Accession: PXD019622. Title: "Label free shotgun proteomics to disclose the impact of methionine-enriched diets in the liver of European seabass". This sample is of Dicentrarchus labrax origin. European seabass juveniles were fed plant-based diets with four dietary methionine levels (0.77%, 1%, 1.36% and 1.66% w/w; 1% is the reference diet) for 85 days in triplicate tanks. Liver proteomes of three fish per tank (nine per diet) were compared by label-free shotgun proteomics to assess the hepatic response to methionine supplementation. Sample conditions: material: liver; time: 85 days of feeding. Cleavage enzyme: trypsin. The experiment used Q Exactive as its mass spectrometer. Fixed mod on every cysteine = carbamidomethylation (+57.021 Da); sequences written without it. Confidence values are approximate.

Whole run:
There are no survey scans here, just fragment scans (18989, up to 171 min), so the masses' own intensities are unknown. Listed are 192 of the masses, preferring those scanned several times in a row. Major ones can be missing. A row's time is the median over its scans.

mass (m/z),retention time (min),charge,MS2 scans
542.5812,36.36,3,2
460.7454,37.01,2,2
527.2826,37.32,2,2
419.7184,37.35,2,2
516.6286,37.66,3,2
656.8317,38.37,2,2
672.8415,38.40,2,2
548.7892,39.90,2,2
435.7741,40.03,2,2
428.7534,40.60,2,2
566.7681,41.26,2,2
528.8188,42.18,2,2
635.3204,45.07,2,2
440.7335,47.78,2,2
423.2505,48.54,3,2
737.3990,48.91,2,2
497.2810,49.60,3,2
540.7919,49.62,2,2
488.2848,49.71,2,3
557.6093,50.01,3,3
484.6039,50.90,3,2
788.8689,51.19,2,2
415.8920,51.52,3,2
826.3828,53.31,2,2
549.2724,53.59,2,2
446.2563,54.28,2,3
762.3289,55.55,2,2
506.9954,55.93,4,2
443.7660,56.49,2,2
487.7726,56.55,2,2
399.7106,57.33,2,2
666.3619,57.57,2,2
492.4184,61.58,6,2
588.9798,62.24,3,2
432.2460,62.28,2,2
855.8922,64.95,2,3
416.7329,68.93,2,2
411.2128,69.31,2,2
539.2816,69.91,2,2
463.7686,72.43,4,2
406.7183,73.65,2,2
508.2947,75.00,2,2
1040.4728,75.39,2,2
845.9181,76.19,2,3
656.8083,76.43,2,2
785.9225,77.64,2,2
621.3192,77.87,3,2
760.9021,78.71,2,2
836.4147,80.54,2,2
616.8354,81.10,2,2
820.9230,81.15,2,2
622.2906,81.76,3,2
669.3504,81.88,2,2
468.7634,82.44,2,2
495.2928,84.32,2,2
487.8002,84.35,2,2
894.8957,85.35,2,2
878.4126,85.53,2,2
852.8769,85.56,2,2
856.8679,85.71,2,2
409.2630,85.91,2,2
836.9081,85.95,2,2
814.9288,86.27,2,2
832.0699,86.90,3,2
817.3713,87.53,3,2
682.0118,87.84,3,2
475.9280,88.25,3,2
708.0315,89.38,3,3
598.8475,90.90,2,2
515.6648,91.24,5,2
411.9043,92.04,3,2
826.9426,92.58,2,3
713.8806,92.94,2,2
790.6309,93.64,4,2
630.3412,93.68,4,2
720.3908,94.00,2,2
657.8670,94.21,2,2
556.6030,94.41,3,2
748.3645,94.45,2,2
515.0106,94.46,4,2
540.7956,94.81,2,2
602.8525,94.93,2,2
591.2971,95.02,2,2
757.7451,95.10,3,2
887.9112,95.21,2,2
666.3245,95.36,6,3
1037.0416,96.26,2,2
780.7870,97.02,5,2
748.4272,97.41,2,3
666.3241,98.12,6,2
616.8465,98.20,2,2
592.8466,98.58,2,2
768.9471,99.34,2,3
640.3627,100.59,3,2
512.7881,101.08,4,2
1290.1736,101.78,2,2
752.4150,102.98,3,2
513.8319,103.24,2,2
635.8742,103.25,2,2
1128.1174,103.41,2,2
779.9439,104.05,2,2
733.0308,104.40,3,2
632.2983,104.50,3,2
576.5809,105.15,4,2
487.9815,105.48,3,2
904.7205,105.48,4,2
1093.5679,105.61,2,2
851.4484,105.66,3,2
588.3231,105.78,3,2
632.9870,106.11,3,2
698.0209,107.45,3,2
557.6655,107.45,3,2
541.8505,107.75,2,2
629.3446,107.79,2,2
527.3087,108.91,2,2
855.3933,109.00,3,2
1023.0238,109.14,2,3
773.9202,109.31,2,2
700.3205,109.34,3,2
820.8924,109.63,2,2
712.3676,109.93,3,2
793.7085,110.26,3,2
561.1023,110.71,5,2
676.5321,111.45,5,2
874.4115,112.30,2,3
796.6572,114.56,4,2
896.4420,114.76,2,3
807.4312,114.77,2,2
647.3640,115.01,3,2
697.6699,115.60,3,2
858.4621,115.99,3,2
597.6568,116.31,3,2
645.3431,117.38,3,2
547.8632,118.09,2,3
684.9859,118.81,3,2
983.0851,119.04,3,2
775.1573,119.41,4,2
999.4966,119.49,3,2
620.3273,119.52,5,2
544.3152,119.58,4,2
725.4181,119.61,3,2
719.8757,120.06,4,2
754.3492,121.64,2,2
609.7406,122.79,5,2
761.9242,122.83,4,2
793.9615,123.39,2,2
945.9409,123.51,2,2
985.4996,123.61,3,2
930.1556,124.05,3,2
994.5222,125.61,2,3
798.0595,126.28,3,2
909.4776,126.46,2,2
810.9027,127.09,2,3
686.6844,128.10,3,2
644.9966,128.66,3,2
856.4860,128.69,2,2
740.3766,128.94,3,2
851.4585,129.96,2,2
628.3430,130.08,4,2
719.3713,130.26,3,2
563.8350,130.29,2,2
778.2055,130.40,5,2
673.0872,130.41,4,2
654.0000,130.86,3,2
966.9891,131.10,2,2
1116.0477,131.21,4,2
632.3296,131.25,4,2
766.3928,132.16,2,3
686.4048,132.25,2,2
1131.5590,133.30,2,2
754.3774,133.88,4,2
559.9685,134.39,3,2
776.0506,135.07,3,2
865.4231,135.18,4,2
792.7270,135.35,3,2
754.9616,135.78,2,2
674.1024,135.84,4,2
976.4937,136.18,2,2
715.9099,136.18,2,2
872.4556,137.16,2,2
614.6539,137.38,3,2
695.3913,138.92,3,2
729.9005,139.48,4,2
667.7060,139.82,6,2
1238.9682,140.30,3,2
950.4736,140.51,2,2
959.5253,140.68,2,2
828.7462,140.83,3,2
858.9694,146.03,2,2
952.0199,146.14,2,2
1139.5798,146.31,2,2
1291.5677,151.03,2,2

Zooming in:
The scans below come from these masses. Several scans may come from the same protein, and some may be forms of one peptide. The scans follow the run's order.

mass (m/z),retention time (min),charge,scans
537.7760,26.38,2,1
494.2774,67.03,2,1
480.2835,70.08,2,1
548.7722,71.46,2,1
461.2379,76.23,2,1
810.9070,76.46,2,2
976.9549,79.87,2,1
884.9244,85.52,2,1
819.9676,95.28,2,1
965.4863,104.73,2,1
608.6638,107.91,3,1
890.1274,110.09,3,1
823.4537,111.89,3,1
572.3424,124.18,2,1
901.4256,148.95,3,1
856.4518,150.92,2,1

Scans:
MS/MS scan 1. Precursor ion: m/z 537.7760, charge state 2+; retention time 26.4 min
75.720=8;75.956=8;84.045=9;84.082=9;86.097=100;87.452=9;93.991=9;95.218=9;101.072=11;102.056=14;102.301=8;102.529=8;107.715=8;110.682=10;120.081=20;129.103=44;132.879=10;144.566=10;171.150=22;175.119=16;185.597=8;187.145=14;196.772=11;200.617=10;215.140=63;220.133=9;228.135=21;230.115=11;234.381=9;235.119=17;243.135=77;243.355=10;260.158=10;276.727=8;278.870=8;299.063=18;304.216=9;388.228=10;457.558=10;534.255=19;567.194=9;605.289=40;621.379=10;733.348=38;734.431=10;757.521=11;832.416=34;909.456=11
Fragment matches: 175.12 (y1 +R), 534.26 (y4 +ETE), 605.29 (y5 +A), 733.35 (y6 +Q), 832.42 (y7 +V), 243.14 (b2 +LE), 215.14 (a2), 228.14 (int(VQ)), 84.05 (Imm-E-H2O), 86.10 (Imm-L/I), 101.07 (Imm-Q), 102.06 (Imm-E)
Candidates, best first:
- LEVQAETER (secure, 99%)
From: Pinin (pnn, A0A8C4IA58)

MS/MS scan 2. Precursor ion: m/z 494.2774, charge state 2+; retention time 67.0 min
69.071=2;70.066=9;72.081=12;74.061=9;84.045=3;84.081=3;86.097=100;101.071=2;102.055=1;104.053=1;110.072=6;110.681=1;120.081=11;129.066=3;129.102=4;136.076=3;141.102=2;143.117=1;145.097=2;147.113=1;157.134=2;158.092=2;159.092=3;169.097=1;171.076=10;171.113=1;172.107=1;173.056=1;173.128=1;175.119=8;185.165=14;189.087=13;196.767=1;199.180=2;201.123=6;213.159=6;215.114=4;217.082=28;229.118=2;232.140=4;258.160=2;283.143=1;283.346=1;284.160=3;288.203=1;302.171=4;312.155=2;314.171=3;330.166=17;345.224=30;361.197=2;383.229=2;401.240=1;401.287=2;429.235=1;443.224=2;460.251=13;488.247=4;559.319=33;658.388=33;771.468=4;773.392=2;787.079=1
Fragment matches: 175.12 (y1 +R), 232.14 (y2 +G), 345.22 (y3 +I), 460.25 (y4 +D), 559.32 (y5 +V), 658.39 (y6 +V), 771.47 (y7 +I), 217.08 (b2 +TD), 330.17 (b3 +I), 429.24 (b4 +V), 158.09 (y1-NH3), 215.11 (y2-NH3), 443.22 (y4-NH3), 312.16 (b3-H2O), 74.06 (a1), 189.09 (a2), 302.17 (a3), 401.24 (a4), 143.12 (int(IG-CO)), 171.11 (int(IG)), 185.17 (int(IV-CO)), 201.12 (int(DI-CO)), 213.16 (int(IV)), 229.12 (int(DI)), 314.17 (int(VVD)), 72.08 (Imm-V), 86.10 (Imm-L/I)
Candidates, best first:
- TDIVVDIGR (secure, 99%)
From: Xanthine dehydrogenase/oxidase (A0A8C4IQP1)

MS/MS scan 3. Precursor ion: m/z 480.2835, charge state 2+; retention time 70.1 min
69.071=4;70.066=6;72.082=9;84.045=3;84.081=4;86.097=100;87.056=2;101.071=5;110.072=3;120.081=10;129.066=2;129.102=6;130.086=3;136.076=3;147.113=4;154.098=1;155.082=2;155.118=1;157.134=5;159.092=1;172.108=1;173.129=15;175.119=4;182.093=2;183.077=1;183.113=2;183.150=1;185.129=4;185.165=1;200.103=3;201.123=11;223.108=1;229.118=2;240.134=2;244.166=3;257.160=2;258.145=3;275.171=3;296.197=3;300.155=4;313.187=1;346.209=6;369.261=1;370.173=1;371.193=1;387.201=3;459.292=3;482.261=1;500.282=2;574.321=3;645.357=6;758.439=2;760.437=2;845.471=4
Fragment matches: nothing assigned
Candidates, best first: no reliable match

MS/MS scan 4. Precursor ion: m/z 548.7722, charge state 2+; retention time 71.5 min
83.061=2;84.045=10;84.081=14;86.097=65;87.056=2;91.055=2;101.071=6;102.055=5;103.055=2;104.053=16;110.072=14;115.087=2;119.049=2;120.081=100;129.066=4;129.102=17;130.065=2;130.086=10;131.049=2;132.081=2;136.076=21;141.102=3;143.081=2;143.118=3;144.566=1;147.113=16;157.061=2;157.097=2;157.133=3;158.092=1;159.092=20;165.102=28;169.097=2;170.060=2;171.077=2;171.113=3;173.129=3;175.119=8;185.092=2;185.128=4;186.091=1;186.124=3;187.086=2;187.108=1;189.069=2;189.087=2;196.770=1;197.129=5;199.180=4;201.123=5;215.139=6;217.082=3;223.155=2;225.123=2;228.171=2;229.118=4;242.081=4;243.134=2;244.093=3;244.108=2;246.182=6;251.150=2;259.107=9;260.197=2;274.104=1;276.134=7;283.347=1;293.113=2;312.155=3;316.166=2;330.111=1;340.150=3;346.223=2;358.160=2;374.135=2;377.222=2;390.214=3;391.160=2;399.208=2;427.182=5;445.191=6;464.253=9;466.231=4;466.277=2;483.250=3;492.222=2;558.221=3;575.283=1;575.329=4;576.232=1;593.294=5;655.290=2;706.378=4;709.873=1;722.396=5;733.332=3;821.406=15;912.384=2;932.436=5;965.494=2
Fragment matches: 147.11 (y1 +K), 246.18 (y2 +V), 377.22 (y3 +M), 464.25 (y4 +S), 593.29 (y5 +E), 706.38 (y6 +I), 821.41 (y7 +D), 276.13 (b2 +FQ), 391.16 (b3 +D), 129.10 (y1-H2O), 130.09 (y1-NH3), 228.17 (y2-H2O), 575.28 (y5-H2O), 466.23 (y8-H2O^2+), 259.11 (b2-NH3), 374.14 (b3-NH3), 189.09 (int(ES-CO)), 201.12 (int(DI-CO)), 215.14 (int(IE-CO)), 217.08 (int(ES)), 225.12 (int(IE-H2O)), 229.12 (int(DI)), 243.13 (int(IE)), 244.09 (int(QD)), 340.15 (int(DIE-H2O)), 358.16 (int(DIE)), 445.19 (int(DIES)), 84.05 (Imm-E-H2O), 84.08 (Imm-K-NH3), 86.10 (Imm-L/I), 101.07 (Imm-Q), 102.06 (Imm-E), 104.05 (Imm-M), 120.08 (Imm-F)
Candidates, best first:
- FQDIESMVK (secure, 99%)
From: Leucine rich pentatricopeptide repeat containing (lrpprc, A0A8C4NXJ6)

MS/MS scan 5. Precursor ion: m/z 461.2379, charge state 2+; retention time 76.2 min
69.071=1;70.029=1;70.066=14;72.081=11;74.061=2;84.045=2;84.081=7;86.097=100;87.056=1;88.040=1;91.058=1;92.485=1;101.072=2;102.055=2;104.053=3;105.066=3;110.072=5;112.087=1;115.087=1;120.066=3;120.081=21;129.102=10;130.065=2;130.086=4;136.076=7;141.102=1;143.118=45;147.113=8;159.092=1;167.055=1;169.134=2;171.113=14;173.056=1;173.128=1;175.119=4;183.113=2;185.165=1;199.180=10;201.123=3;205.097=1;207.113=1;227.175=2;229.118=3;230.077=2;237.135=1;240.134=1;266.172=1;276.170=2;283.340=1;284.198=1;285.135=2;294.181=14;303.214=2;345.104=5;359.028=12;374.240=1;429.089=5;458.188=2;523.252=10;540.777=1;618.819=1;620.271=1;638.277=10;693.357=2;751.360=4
Fragment matches: 147.11 (y1 +K), 294.18 (y2 +F), 523.25 (y5 +GGD), 638.28 (y6 +D), 751.36 (y7 +L), 171.11 (b2 +GL), 284.20 (b3 +L), 129.10 (y1-H2O), 130.09 (y1-NH3), 276.17 (y2-H2O), 620.27 (y6-H2O), 143.12 (a2), 173.06 (int(DG)), 199.18 (int(LL-CO)), 201.12 (int(LD-CO)), 227.18 (int(LL)), 229.12 (int(LD)), 230.08 (int(DGG)), 345.10 (int(DGGD)), 84.08 (Imm-K-NH3), 86.10 (Imm-L/I), 88.04 (Imm-D), 120.08 (Imm-F)
Candidates, best first:
- GLLDGGDFK (secure, 99%)
From: Keratin 18b (LOC127372203, A0A8C4E1D4) (or a close relative)

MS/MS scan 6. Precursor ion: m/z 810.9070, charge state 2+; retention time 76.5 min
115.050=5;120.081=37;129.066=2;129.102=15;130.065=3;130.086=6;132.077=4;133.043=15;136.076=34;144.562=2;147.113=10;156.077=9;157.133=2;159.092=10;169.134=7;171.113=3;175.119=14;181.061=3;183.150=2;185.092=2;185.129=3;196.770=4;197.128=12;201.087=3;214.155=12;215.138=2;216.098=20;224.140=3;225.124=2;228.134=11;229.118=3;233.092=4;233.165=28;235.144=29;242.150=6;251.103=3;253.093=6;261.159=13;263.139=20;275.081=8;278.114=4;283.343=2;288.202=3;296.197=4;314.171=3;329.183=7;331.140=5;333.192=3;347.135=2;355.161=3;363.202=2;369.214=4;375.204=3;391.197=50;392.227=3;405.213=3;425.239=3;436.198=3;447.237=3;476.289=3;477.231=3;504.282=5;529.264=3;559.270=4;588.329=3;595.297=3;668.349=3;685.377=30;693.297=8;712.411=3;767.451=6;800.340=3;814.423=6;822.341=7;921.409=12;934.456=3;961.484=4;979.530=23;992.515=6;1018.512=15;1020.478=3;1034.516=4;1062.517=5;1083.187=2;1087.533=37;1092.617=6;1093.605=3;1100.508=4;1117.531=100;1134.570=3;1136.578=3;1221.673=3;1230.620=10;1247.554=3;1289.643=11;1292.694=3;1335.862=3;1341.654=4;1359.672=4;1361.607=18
Fragment matches: 175.12 (y1 +R), 436.20 (y3 +TC), 693.30 (y5 +QE), 822.34 (y6 +E), 921.41 (y7 +V), 1020.48 (y8 +V), 1117.53 (y9 +P), 559.27 (y9^2+), 1230.62 (y10 +L), 263.14 (b2 +YV), 391.20 (b3 +Q), 504.28 (b4 +L), 1100.51 (y9-NH3), 1341.65 (y11-NH3), 235.14 (a2), 363.20 (a3), 476.29 (a4), 296.20 (int(PVV)), 425.24 (int(PVVE)), 133.04 (Imm-C(cam)), 136.08 (Imm-Y)
Candidates, best first:
- YVQLPVVEQETCR (secure, 99%)
From: Vitamin K-dependent protein C (A0A8C4GQZ9)

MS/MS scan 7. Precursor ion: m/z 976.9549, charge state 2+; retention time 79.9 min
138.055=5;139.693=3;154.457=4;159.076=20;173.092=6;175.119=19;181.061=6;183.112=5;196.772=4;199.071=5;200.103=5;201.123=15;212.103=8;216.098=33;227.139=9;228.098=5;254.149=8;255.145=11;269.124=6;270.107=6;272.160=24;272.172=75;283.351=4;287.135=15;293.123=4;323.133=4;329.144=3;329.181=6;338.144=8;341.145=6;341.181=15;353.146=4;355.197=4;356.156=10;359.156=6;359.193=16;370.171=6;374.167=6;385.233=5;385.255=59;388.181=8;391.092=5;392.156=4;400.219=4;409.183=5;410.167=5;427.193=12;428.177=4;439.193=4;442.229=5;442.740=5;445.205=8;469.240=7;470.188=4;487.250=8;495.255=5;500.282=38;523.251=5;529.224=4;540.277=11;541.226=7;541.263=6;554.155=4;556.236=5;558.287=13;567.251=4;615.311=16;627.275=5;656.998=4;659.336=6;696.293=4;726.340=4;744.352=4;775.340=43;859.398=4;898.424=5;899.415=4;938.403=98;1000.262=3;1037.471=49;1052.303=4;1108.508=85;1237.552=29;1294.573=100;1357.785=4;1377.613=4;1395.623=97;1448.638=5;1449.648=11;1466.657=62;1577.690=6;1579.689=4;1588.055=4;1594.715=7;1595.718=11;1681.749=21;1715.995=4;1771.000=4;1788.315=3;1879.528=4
Fragment matches: 175.12 (y1 +R), 272.17 (y2 +P), 385.26 (y3 +I), 500.28 (y4 +D), 615.31 (y5 +D), 775.34 (y6 +C), 938.40 (y7 +Y), 1037.47 (y8 +V), 1108.51 (y9 +A), 1237.55 (y10 +E), 1294.57 (y11 +G), 1395.62 (y12 +T), 1466.66 (y13 +A), 1594.72 (y14 +Q), 159.08 (b2 +SA), 272.16 (b3 +I), 359.19 (b4 +S), 487.25 (b5 +Q), 558.29 (b6 +A), 659.34 (b7 +T), 1681.75 (b16), 255.15 (y2-NH3), 1377.61 (y12-H2O), 1448.64 (y13-H2O), 1577.69 (y14-NH3), 254.15 (b3-H2O), 341.18 (b4-H2O), 469.24 (b5-H2O), 540.28 (b6-H2O), 541.26 (b6-NH3), 898.42 (b10-H2O), 899.42 (b10-NH3), 173.09 (int(AT)), 183.11 (int(IS-H2O)), 200.10 (int(QA)), 201.12 (int(IS)), 216.10 (int(SQ)), 269.12 (int(SQA-H2O)), 287.14 (int(SQA)), 329.18 (int(ISQ)), 359.16 (int(ATGE)), 388.18 (int(SQAT)), 391.09 (int(CDD)), 400.22 (int(AISQ)), 554.16 (int(YCDD)), 1595.72 (y14 M+1)
Candidates, best first:
- SAISQATGEAVYCDDIPR (secure, 99%)
From: Xanthine dehydrogenase/oxidase (A0A8C4IQP1)

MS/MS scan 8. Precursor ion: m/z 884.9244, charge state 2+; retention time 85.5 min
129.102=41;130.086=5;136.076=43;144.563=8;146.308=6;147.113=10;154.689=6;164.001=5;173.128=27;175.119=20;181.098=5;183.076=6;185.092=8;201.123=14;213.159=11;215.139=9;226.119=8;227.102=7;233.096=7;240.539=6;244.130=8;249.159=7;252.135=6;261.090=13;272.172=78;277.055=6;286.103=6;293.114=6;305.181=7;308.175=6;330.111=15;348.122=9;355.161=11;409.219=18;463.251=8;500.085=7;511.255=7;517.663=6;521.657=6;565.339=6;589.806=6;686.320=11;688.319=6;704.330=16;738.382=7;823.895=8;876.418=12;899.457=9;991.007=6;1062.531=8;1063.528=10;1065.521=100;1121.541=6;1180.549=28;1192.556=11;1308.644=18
Fragment matches: 175.12 (y1 +R), 409.22 (y3 +FS), 738.38 (y6 +TLD), 1065.52 (y9 +PTE), 1180.55 (y10 +D), 1308.64 (y11 +K), 261.09 (b2 +EM), 348.12 (b3 +S), 704.33 (b6 +LKD), 330.11 (b3-H2O), 686.32 (b6-H2O), 233.10 (a2), 876.42 (precursor-NH3^2+)
Candidates, best first:
- EMSLKDPTETLDFSR (secure, 99%)
From: Leucine rich pentatricopeptide repeat containing (lrpprc, A0A8C4NXJ6)

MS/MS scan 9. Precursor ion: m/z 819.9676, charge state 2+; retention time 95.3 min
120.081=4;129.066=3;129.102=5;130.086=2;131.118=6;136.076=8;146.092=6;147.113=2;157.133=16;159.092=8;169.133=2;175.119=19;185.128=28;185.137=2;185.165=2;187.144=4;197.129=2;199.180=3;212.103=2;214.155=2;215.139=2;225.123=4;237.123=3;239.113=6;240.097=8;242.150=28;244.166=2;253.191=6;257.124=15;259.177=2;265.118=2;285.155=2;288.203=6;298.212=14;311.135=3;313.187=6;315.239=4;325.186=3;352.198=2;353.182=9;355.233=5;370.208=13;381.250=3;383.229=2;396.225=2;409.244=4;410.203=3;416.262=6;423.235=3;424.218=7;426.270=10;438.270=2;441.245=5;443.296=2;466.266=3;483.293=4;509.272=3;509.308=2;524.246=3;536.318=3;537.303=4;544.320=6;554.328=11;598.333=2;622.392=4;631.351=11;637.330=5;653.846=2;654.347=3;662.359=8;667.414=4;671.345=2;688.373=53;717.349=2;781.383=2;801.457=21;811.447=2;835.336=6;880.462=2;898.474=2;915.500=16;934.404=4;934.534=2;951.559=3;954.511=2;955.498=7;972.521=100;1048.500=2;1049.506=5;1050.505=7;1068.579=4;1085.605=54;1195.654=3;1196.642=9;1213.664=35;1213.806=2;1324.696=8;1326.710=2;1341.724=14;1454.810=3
Fragment matches: 175.12 (y1 +R), 288.20 (y2 +I), 416.26 (y3 +Q), 544.32 (y4 +Q), 631.35 (y5 +S), 688.37 (y6 +G), 801.46 (y7 +L), 915.50 (y8 +N), 972.52 (y9 +G), 1085.61 (y10 +L), 1213.66 (y11 +Q), 1341.72 (y12 +Q), 1454.81 (y13 +I), 185.13 (b2 +AL), 298.21 (b3 +I), 426.27 (b4 +Q), 554.33 (b5 +Q), 667.41 (b6 +L), 951.56 (b9 +GNL), 671.35 (y6-NH3), 898.47 (y8-NH3), 954.51 (y9-H2O), 955.50 (y9-NH3), 1068.58 (y10-NH3), 1195.65 (y11-H2O), 1196.64 (y11-NH3), 598.33 (y11-H2O^2+), 1324.70 (y12-NH3), 662.36 (y12-H2O^2+), 409.24 (b4-NH3), 536.32 (b5-H2O), 537.30 (b5-NH3), 934.53 (b9-NH3), 157.13 (a2), 811.45 (precursor-NH3^2+), 214.16 (int(IQ-CO)), 242.15 (int(IQ)), 257.12 (int(QQ)), 285.16 (int(LGN)), 355.23 (int(LIQ)), 370.21 (int(IQQ)), 483.29 (int(LIQQ))
Candidates, best first:
- ALIQQLGNLGSQQIR (secure, 99%)
From: Xanthine dehydrogenase/oxidase (A0A8C4IQP1)

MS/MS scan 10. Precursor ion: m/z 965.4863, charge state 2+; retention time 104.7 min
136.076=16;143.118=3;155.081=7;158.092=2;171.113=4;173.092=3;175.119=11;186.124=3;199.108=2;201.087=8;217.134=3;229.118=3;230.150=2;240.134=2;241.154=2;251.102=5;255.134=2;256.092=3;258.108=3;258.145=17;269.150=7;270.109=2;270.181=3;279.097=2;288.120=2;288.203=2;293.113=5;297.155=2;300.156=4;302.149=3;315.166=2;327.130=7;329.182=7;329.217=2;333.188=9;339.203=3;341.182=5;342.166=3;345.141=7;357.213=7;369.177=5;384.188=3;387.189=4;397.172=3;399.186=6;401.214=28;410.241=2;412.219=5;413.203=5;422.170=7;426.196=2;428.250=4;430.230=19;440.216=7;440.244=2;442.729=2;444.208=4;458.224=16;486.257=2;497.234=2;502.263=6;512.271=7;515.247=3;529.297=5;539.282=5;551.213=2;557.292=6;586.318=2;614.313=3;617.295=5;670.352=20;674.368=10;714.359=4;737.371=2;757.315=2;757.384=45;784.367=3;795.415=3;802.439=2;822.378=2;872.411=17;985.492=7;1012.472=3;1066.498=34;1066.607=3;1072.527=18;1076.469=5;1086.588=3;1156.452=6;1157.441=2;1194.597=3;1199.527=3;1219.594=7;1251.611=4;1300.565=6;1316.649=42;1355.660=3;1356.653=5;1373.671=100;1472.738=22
Fragment matches: 175.12 (y1 +R), 401.21 (y3 +PE), 502.26 (y4 +T), 670.35 (y6 +PA), 757.38 (y7 +S), 872.41 (y8 +D), 985.49 (y9 +L), 1072.53 (y10 +S), 1219.59 (y11 +F), 1316.65 (y12 +P), 1373.67 (y13 +G), 1472.74 (y14 +V), 201.09 (b2 +AE), 288.12 (b3 +S), 345.14 (b4 +G), 458.22 (b5 +L), 557.29 (b6 +V), 614.31 (b7 +G), 158.09 (y1-NH3), 384.19 (y3-NH3), 1355.66 (y13-H2O), 1356.65 (y13-NH3), 270.11 (b3-H2O), 327.13 (b4-H2O), 440.22 (b5-H2O), 539.28 (b6-H2O), 173.09 (a2), 430.23 (a5), 529.30 (a6), 586.32 (a7), 143.12 (int(GL-CO)), 155.08 (int(GP)), 171.11 (int(GL)), 199.11 (int(TP)), 229.12 (int(LD)), 240.13 (int(SGL-H2O)), 258.15 (int(SGL)), 270.18 (int(GLV)), 302.15 (int(GPF)), 357.21 (int(SGLV)), 387.19 (int(ESGL)), 399.19 (int(ATPE)), 413.20 (int(LDSP))
Candidates, best first:
- AESGLVGPFSLDSPATPER (secure, 99%)
From: Xanthine dehydrogenase/oxidase (A0A8C4IQP1)

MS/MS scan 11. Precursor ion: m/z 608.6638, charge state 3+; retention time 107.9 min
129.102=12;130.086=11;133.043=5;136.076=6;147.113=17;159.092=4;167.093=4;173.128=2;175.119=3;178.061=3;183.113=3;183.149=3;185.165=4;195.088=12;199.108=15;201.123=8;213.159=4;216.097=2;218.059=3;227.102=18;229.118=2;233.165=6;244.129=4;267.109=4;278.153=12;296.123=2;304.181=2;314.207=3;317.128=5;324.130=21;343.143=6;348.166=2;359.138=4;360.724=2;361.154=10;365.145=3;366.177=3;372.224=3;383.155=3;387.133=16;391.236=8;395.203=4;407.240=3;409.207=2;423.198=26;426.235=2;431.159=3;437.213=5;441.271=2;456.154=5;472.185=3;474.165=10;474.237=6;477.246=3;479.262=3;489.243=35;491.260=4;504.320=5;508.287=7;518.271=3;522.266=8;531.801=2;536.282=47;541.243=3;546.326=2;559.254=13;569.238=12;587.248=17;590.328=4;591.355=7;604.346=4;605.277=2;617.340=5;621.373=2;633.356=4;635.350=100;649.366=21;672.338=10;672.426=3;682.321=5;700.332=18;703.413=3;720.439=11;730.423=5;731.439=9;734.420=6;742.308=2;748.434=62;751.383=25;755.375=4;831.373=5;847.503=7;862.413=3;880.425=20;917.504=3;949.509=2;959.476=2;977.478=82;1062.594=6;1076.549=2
Fragment matches: 147.11 (y1 +K), 278.15 (y2 +M), 391.24 (y3 +L), 504.32 (y4 +L), 591.36 (y5 +S), 751.38 (y6 +C), 880.43 (y7 +E), 977.48 (y8 +P), 489.24 (y8^2+), 1076.55 (y9 +V), 195.09 (b2 +GH), 324.13 (b3 +E), 423.20 (b4 +V), 536.28 (b5 +L), 635.35 (b6 +V), 748.43 (b7 +L), 847.50 (b8 +V), 129.10 (y1-H2O), 130.09 (y1-NH3), 862.41 (y7-H2O), 959.48 (y8-H2O), 518.27 (b5-H2O), 617.34 (b6-H2O), 730.42 (b7-H2O), 167.09 (a2), 395.20 (a4), 508.29 (a5), 720.44 (a7), 173.13 (int(SL-CO)), 183.11 (int(SL-H2O)), 185.17 (int(VL-CO)), 199.11 (int(PE-CO)), 201.12 (int(SL)), 213.16 (int(VL)), 227.10 (int(PE)), 229.12 (int(EV)), 267.11 (int(HE)), 314.21 (int(SLL)), 343.14 (int(CSL-H2O)), 348.17 (int(HEV-H2O)), 361.15 (int(CSL)), 366.18 (int(HEV)), 387.13 (int(PEC)), 441.27 (int(EVLV)), 474.17 (int(PECS)), 474.24 (int(CSLL)), 479.26 (int(HEVL)), 587.25 (int(PECSL)), 700.33 (int(PECSLL)), 133.04 (Imm-C(cam))
Candidates, best first:
- GHEVLVLVPECSLLMK (secure, 99%)
From: UDP-glucuronosyltransferase (LOC127365858, A0A8C4HYC9)

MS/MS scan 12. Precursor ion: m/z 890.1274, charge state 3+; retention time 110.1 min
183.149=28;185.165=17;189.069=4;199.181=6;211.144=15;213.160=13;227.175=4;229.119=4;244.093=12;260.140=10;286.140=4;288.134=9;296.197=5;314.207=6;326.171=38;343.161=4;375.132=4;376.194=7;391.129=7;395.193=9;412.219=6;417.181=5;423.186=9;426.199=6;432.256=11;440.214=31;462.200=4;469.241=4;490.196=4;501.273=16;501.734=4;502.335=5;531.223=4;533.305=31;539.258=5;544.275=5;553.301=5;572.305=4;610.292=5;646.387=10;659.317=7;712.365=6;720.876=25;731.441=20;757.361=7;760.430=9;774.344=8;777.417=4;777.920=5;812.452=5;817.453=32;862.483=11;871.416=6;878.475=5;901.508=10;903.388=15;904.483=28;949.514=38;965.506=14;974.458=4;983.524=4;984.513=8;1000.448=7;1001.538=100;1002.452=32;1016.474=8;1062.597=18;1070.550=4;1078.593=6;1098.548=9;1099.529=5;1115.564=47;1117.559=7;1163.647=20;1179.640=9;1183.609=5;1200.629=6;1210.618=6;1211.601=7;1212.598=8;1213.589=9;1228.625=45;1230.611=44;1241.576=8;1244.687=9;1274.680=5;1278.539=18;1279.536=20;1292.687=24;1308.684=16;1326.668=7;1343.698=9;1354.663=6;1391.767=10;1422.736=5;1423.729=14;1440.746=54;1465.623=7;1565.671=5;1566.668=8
Fragment matches: nothing assigned
Candidates, best first: no reliable match

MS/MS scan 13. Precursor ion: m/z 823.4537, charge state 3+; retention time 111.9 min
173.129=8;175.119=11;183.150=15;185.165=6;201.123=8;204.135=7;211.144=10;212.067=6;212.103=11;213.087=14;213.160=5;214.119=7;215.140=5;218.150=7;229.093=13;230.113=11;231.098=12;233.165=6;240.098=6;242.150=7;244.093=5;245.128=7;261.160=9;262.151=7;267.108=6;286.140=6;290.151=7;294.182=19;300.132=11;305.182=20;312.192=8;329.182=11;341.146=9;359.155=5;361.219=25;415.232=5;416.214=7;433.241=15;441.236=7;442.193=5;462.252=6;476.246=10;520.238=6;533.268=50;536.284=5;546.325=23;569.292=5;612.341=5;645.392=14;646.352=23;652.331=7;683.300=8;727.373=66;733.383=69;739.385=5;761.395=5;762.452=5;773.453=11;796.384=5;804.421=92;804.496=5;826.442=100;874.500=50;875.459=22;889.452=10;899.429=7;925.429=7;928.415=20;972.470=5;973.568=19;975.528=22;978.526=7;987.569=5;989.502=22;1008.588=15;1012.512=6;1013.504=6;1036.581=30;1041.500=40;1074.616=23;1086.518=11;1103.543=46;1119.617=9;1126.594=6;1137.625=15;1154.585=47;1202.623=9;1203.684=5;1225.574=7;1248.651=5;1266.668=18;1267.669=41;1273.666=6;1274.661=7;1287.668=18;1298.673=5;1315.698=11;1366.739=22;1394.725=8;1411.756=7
Fragment matches: 218.15 (y2 +AK), 305.18 (y3 +S), 433.24 (y4 +Q), 546.33 (y5 +L), 645.39 (y6 +V), 773.45 (y7 +Q), 874.50 (y8 +T), 973.57 (y9 +V), 1074.62 (y10 +T), 612.34 (b6), 727.37 (b7 +D), 826.44 (b8 +V), 462.25 (b9^2+ +P), 1036.58 (b10 +L), 1137.63 (b11 +T), 1266.67 (b12 +E), 1394.73 (b13 +Q), 201.12 (y2-NH3), 415.23 (y4-H2O), 416.21 (y4-NH3), 1119.62 (b11-H2O), 1248.65 (b12-H2O), 739.39 (b14-H2O^2+), 1008.59 (a10), 1366.74 (a13), 294.18 (int(PLT-H2O)), 312.19 (int(PLT)), 329.18 (int(QTV)), 341.15 (int(TEQ-H2O)), 359.16 (int(TEQ)), 441.24 (int(PLTE)), 569.29 (int(PLTEQ))
Candidates, best first:
- VALRGDDVPLTEQTVTQVLQSAK (secure, 99%)
From: Coatomer subunit zeta (A0A8C4DJF0)

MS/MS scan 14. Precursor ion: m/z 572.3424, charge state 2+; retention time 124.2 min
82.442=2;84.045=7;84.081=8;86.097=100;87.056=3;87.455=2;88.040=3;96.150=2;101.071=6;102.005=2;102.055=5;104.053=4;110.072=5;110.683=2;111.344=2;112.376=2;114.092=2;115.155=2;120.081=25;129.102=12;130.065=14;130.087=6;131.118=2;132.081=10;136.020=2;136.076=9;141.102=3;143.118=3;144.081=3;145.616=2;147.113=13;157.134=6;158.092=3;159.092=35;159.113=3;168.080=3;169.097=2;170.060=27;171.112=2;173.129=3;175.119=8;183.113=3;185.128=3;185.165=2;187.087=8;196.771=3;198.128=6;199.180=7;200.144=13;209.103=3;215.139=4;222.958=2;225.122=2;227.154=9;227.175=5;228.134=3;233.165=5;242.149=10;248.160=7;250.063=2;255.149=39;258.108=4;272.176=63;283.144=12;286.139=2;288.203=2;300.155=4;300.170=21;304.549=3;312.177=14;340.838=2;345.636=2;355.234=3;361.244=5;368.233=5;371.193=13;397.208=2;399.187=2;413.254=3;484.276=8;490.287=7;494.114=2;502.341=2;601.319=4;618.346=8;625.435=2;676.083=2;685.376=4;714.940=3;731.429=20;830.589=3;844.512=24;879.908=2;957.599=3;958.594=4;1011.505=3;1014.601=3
Fragment matches: 147.11 (y1 +K), 248.16 (y2 +T), 361.24 (y3 +L), 490.29 (y4 +E), 618.35 (y5 +Q), 731.43 (y6 +L), 844.51 (y7 +I), 957.60 (y8 +L), 300.17 (b2 +WL), 413.25 (b3 +I), 129.10 (y1-H2O), 130.09 (y1-NH3), 601.32 (y5-NH3), 272.18 (a2), 199.18 (int(LI-CO)), 215.14 (int(LT)), 227.18 (int(LI)), 242.15 (int(LQ)), 258.11 (int(QE)), 355.23 (int(ILQ)), 371.19 (int(LQE)), 484.28 (int(ILQE)), 84.05 (Imm-E-H2O), 84.08 (Imm-K-NH3), 86.10 (Imm-L/I), 101.07 (Imm-Q), 102.06 (Imm-E), 159.09 (Imm-W), 958.59 (y8 M+1)
Candidates, best first:
- WLILQELTK (secure, 99%)
From: NADH-ubiquinone oxidoreductase chain 2 (ND2, A0A0A7BXA0)

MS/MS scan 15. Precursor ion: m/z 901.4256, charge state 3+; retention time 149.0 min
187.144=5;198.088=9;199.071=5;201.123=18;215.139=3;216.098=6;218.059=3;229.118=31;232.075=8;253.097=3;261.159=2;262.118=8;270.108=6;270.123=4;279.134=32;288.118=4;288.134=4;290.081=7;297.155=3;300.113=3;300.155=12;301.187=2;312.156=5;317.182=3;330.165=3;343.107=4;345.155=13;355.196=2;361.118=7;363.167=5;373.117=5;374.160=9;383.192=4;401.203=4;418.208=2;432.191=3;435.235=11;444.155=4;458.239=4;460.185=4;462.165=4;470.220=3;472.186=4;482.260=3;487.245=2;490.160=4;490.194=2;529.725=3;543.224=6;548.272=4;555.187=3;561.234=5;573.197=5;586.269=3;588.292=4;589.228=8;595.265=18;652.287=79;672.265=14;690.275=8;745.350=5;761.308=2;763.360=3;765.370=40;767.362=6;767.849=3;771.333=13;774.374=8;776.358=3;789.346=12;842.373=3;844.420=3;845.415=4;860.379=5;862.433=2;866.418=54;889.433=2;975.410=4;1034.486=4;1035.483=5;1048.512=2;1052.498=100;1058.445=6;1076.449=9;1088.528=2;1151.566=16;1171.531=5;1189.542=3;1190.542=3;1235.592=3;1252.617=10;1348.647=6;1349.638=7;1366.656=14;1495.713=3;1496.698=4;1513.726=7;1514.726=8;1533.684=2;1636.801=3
Fragment matches: nothing assigned
Candidates, best first: no peptide assigned

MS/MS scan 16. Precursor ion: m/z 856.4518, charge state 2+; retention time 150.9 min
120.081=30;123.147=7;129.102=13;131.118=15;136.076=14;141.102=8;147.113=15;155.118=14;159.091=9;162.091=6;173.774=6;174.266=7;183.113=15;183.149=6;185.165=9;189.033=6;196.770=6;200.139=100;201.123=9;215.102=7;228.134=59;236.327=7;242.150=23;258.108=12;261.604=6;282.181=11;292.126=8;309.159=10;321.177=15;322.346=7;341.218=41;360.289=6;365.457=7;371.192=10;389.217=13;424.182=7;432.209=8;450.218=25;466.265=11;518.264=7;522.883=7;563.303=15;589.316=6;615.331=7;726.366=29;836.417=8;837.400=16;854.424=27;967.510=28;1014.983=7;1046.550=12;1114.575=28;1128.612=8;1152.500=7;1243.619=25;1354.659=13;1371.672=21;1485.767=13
Fragment matches: 147.11 (y1 +K), 321.18 (y3 +SS), 450.22 (y4 +E), 563.30 (y5 +I), 726.37 (y6 +Y), 854.42 (y7 +Q), 967.51 (y8 +I), 1114.58 (y9 +F), 1243.62 (y10 +E), 1371.67 (y11 +Q), 228.13 (b2 +NL), 341.22 (b3 +L), 129.10 (y1-H2O), 432.21 (y4-H2O), 836.42 (y7-H2O), 837.40 (y7-NH3), 1354.66 (y11-NH3), 200.14 (a2), 242.15 (int(LQ)), 258.11 (int(QE)), 292.13 (int(QY)), 371.19 (int(LQE)), 389.22 (int(FIQ)), 518.26 (int(LQEF)), 120.08 (Imm-F), 136.08 (Imm-Y)
Candidates, best first:
- NLLQEFIQYIESSK (secure, 99%)
From: DDRGK domain-containing protein 1 (LOC127378461, A0A8P4KSX0)

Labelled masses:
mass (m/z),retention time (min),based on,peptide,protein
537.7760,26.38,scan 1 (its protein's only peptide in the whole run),LEVQAETER,pnn (rests on one peptide)
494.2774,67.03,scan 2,TDIVVDIGR,Xanthine dehydrogenase/oxidase (A0A8C4IQP1)
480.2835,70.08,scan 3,not assigned,-
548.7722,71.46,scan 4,FQDIESMVK,lrpprc
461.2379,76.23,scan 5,GLLDGGDFK,Keratin 18b (A0A8C4E1D4) (or a close relative)
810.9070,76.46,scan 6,YVQLPVVEQETCR,Vitamin K-dependent protein C (A0A8C4GQZ9)
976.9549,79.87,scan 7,SAISQATGEAVYCDDIPR,Xanthine dehydrogenase/oxidase (A0A8C4IQP1)
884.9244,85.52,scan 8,EMSLKDPTETLDFSR,lrpprc
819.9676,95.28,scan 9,ALIQQLGNLGSQQIR,Xanthine dehydrogenase/oxidase (A0A8C4IQP1)
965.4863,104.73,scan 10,AESGLVGPFSLDSPATPER,Xanthine dehydrogenase/oxidase (A0A8C4IQP1)
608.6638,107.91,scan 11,GHEVLVLVPECSLLMK,UDP-glucuronosyltransferase (A0A8C4HYC9)
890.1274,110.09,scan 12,not assigned,-
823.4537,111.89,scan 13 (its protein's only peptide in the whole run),VALRGDDVPLTEQTVTQVLQSAK,Coatomer subunit zeta (A0A8C4DJF0) (rests on one peptide)
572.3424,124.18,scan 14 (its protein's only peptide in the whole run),WLILQELTK,ND2 (rests on one peptide)
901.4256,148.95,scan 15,not assigned,-
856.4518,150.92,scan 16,NLLQEFIQYIESSK,DDRGK domain-containing protein 1 (A0A8P4KSX0)

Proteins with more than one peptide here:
- Scans 2, 7, 9 and 10: 4 peptides of Xanthine dehydrogenase/oxidase (A0A8C4IQP1). These scans cover residues 335-349, 589-606, 1186-1194 and 1293-1311 of its 1339 residues.
- Scans 4 and 8: 2 peptides of Leucine rich pentatricopeptide repeat containing (lrpprc, A0A8C4NXJ6). These scans cover residues 563-571 and 745-759 of its 1396 residues.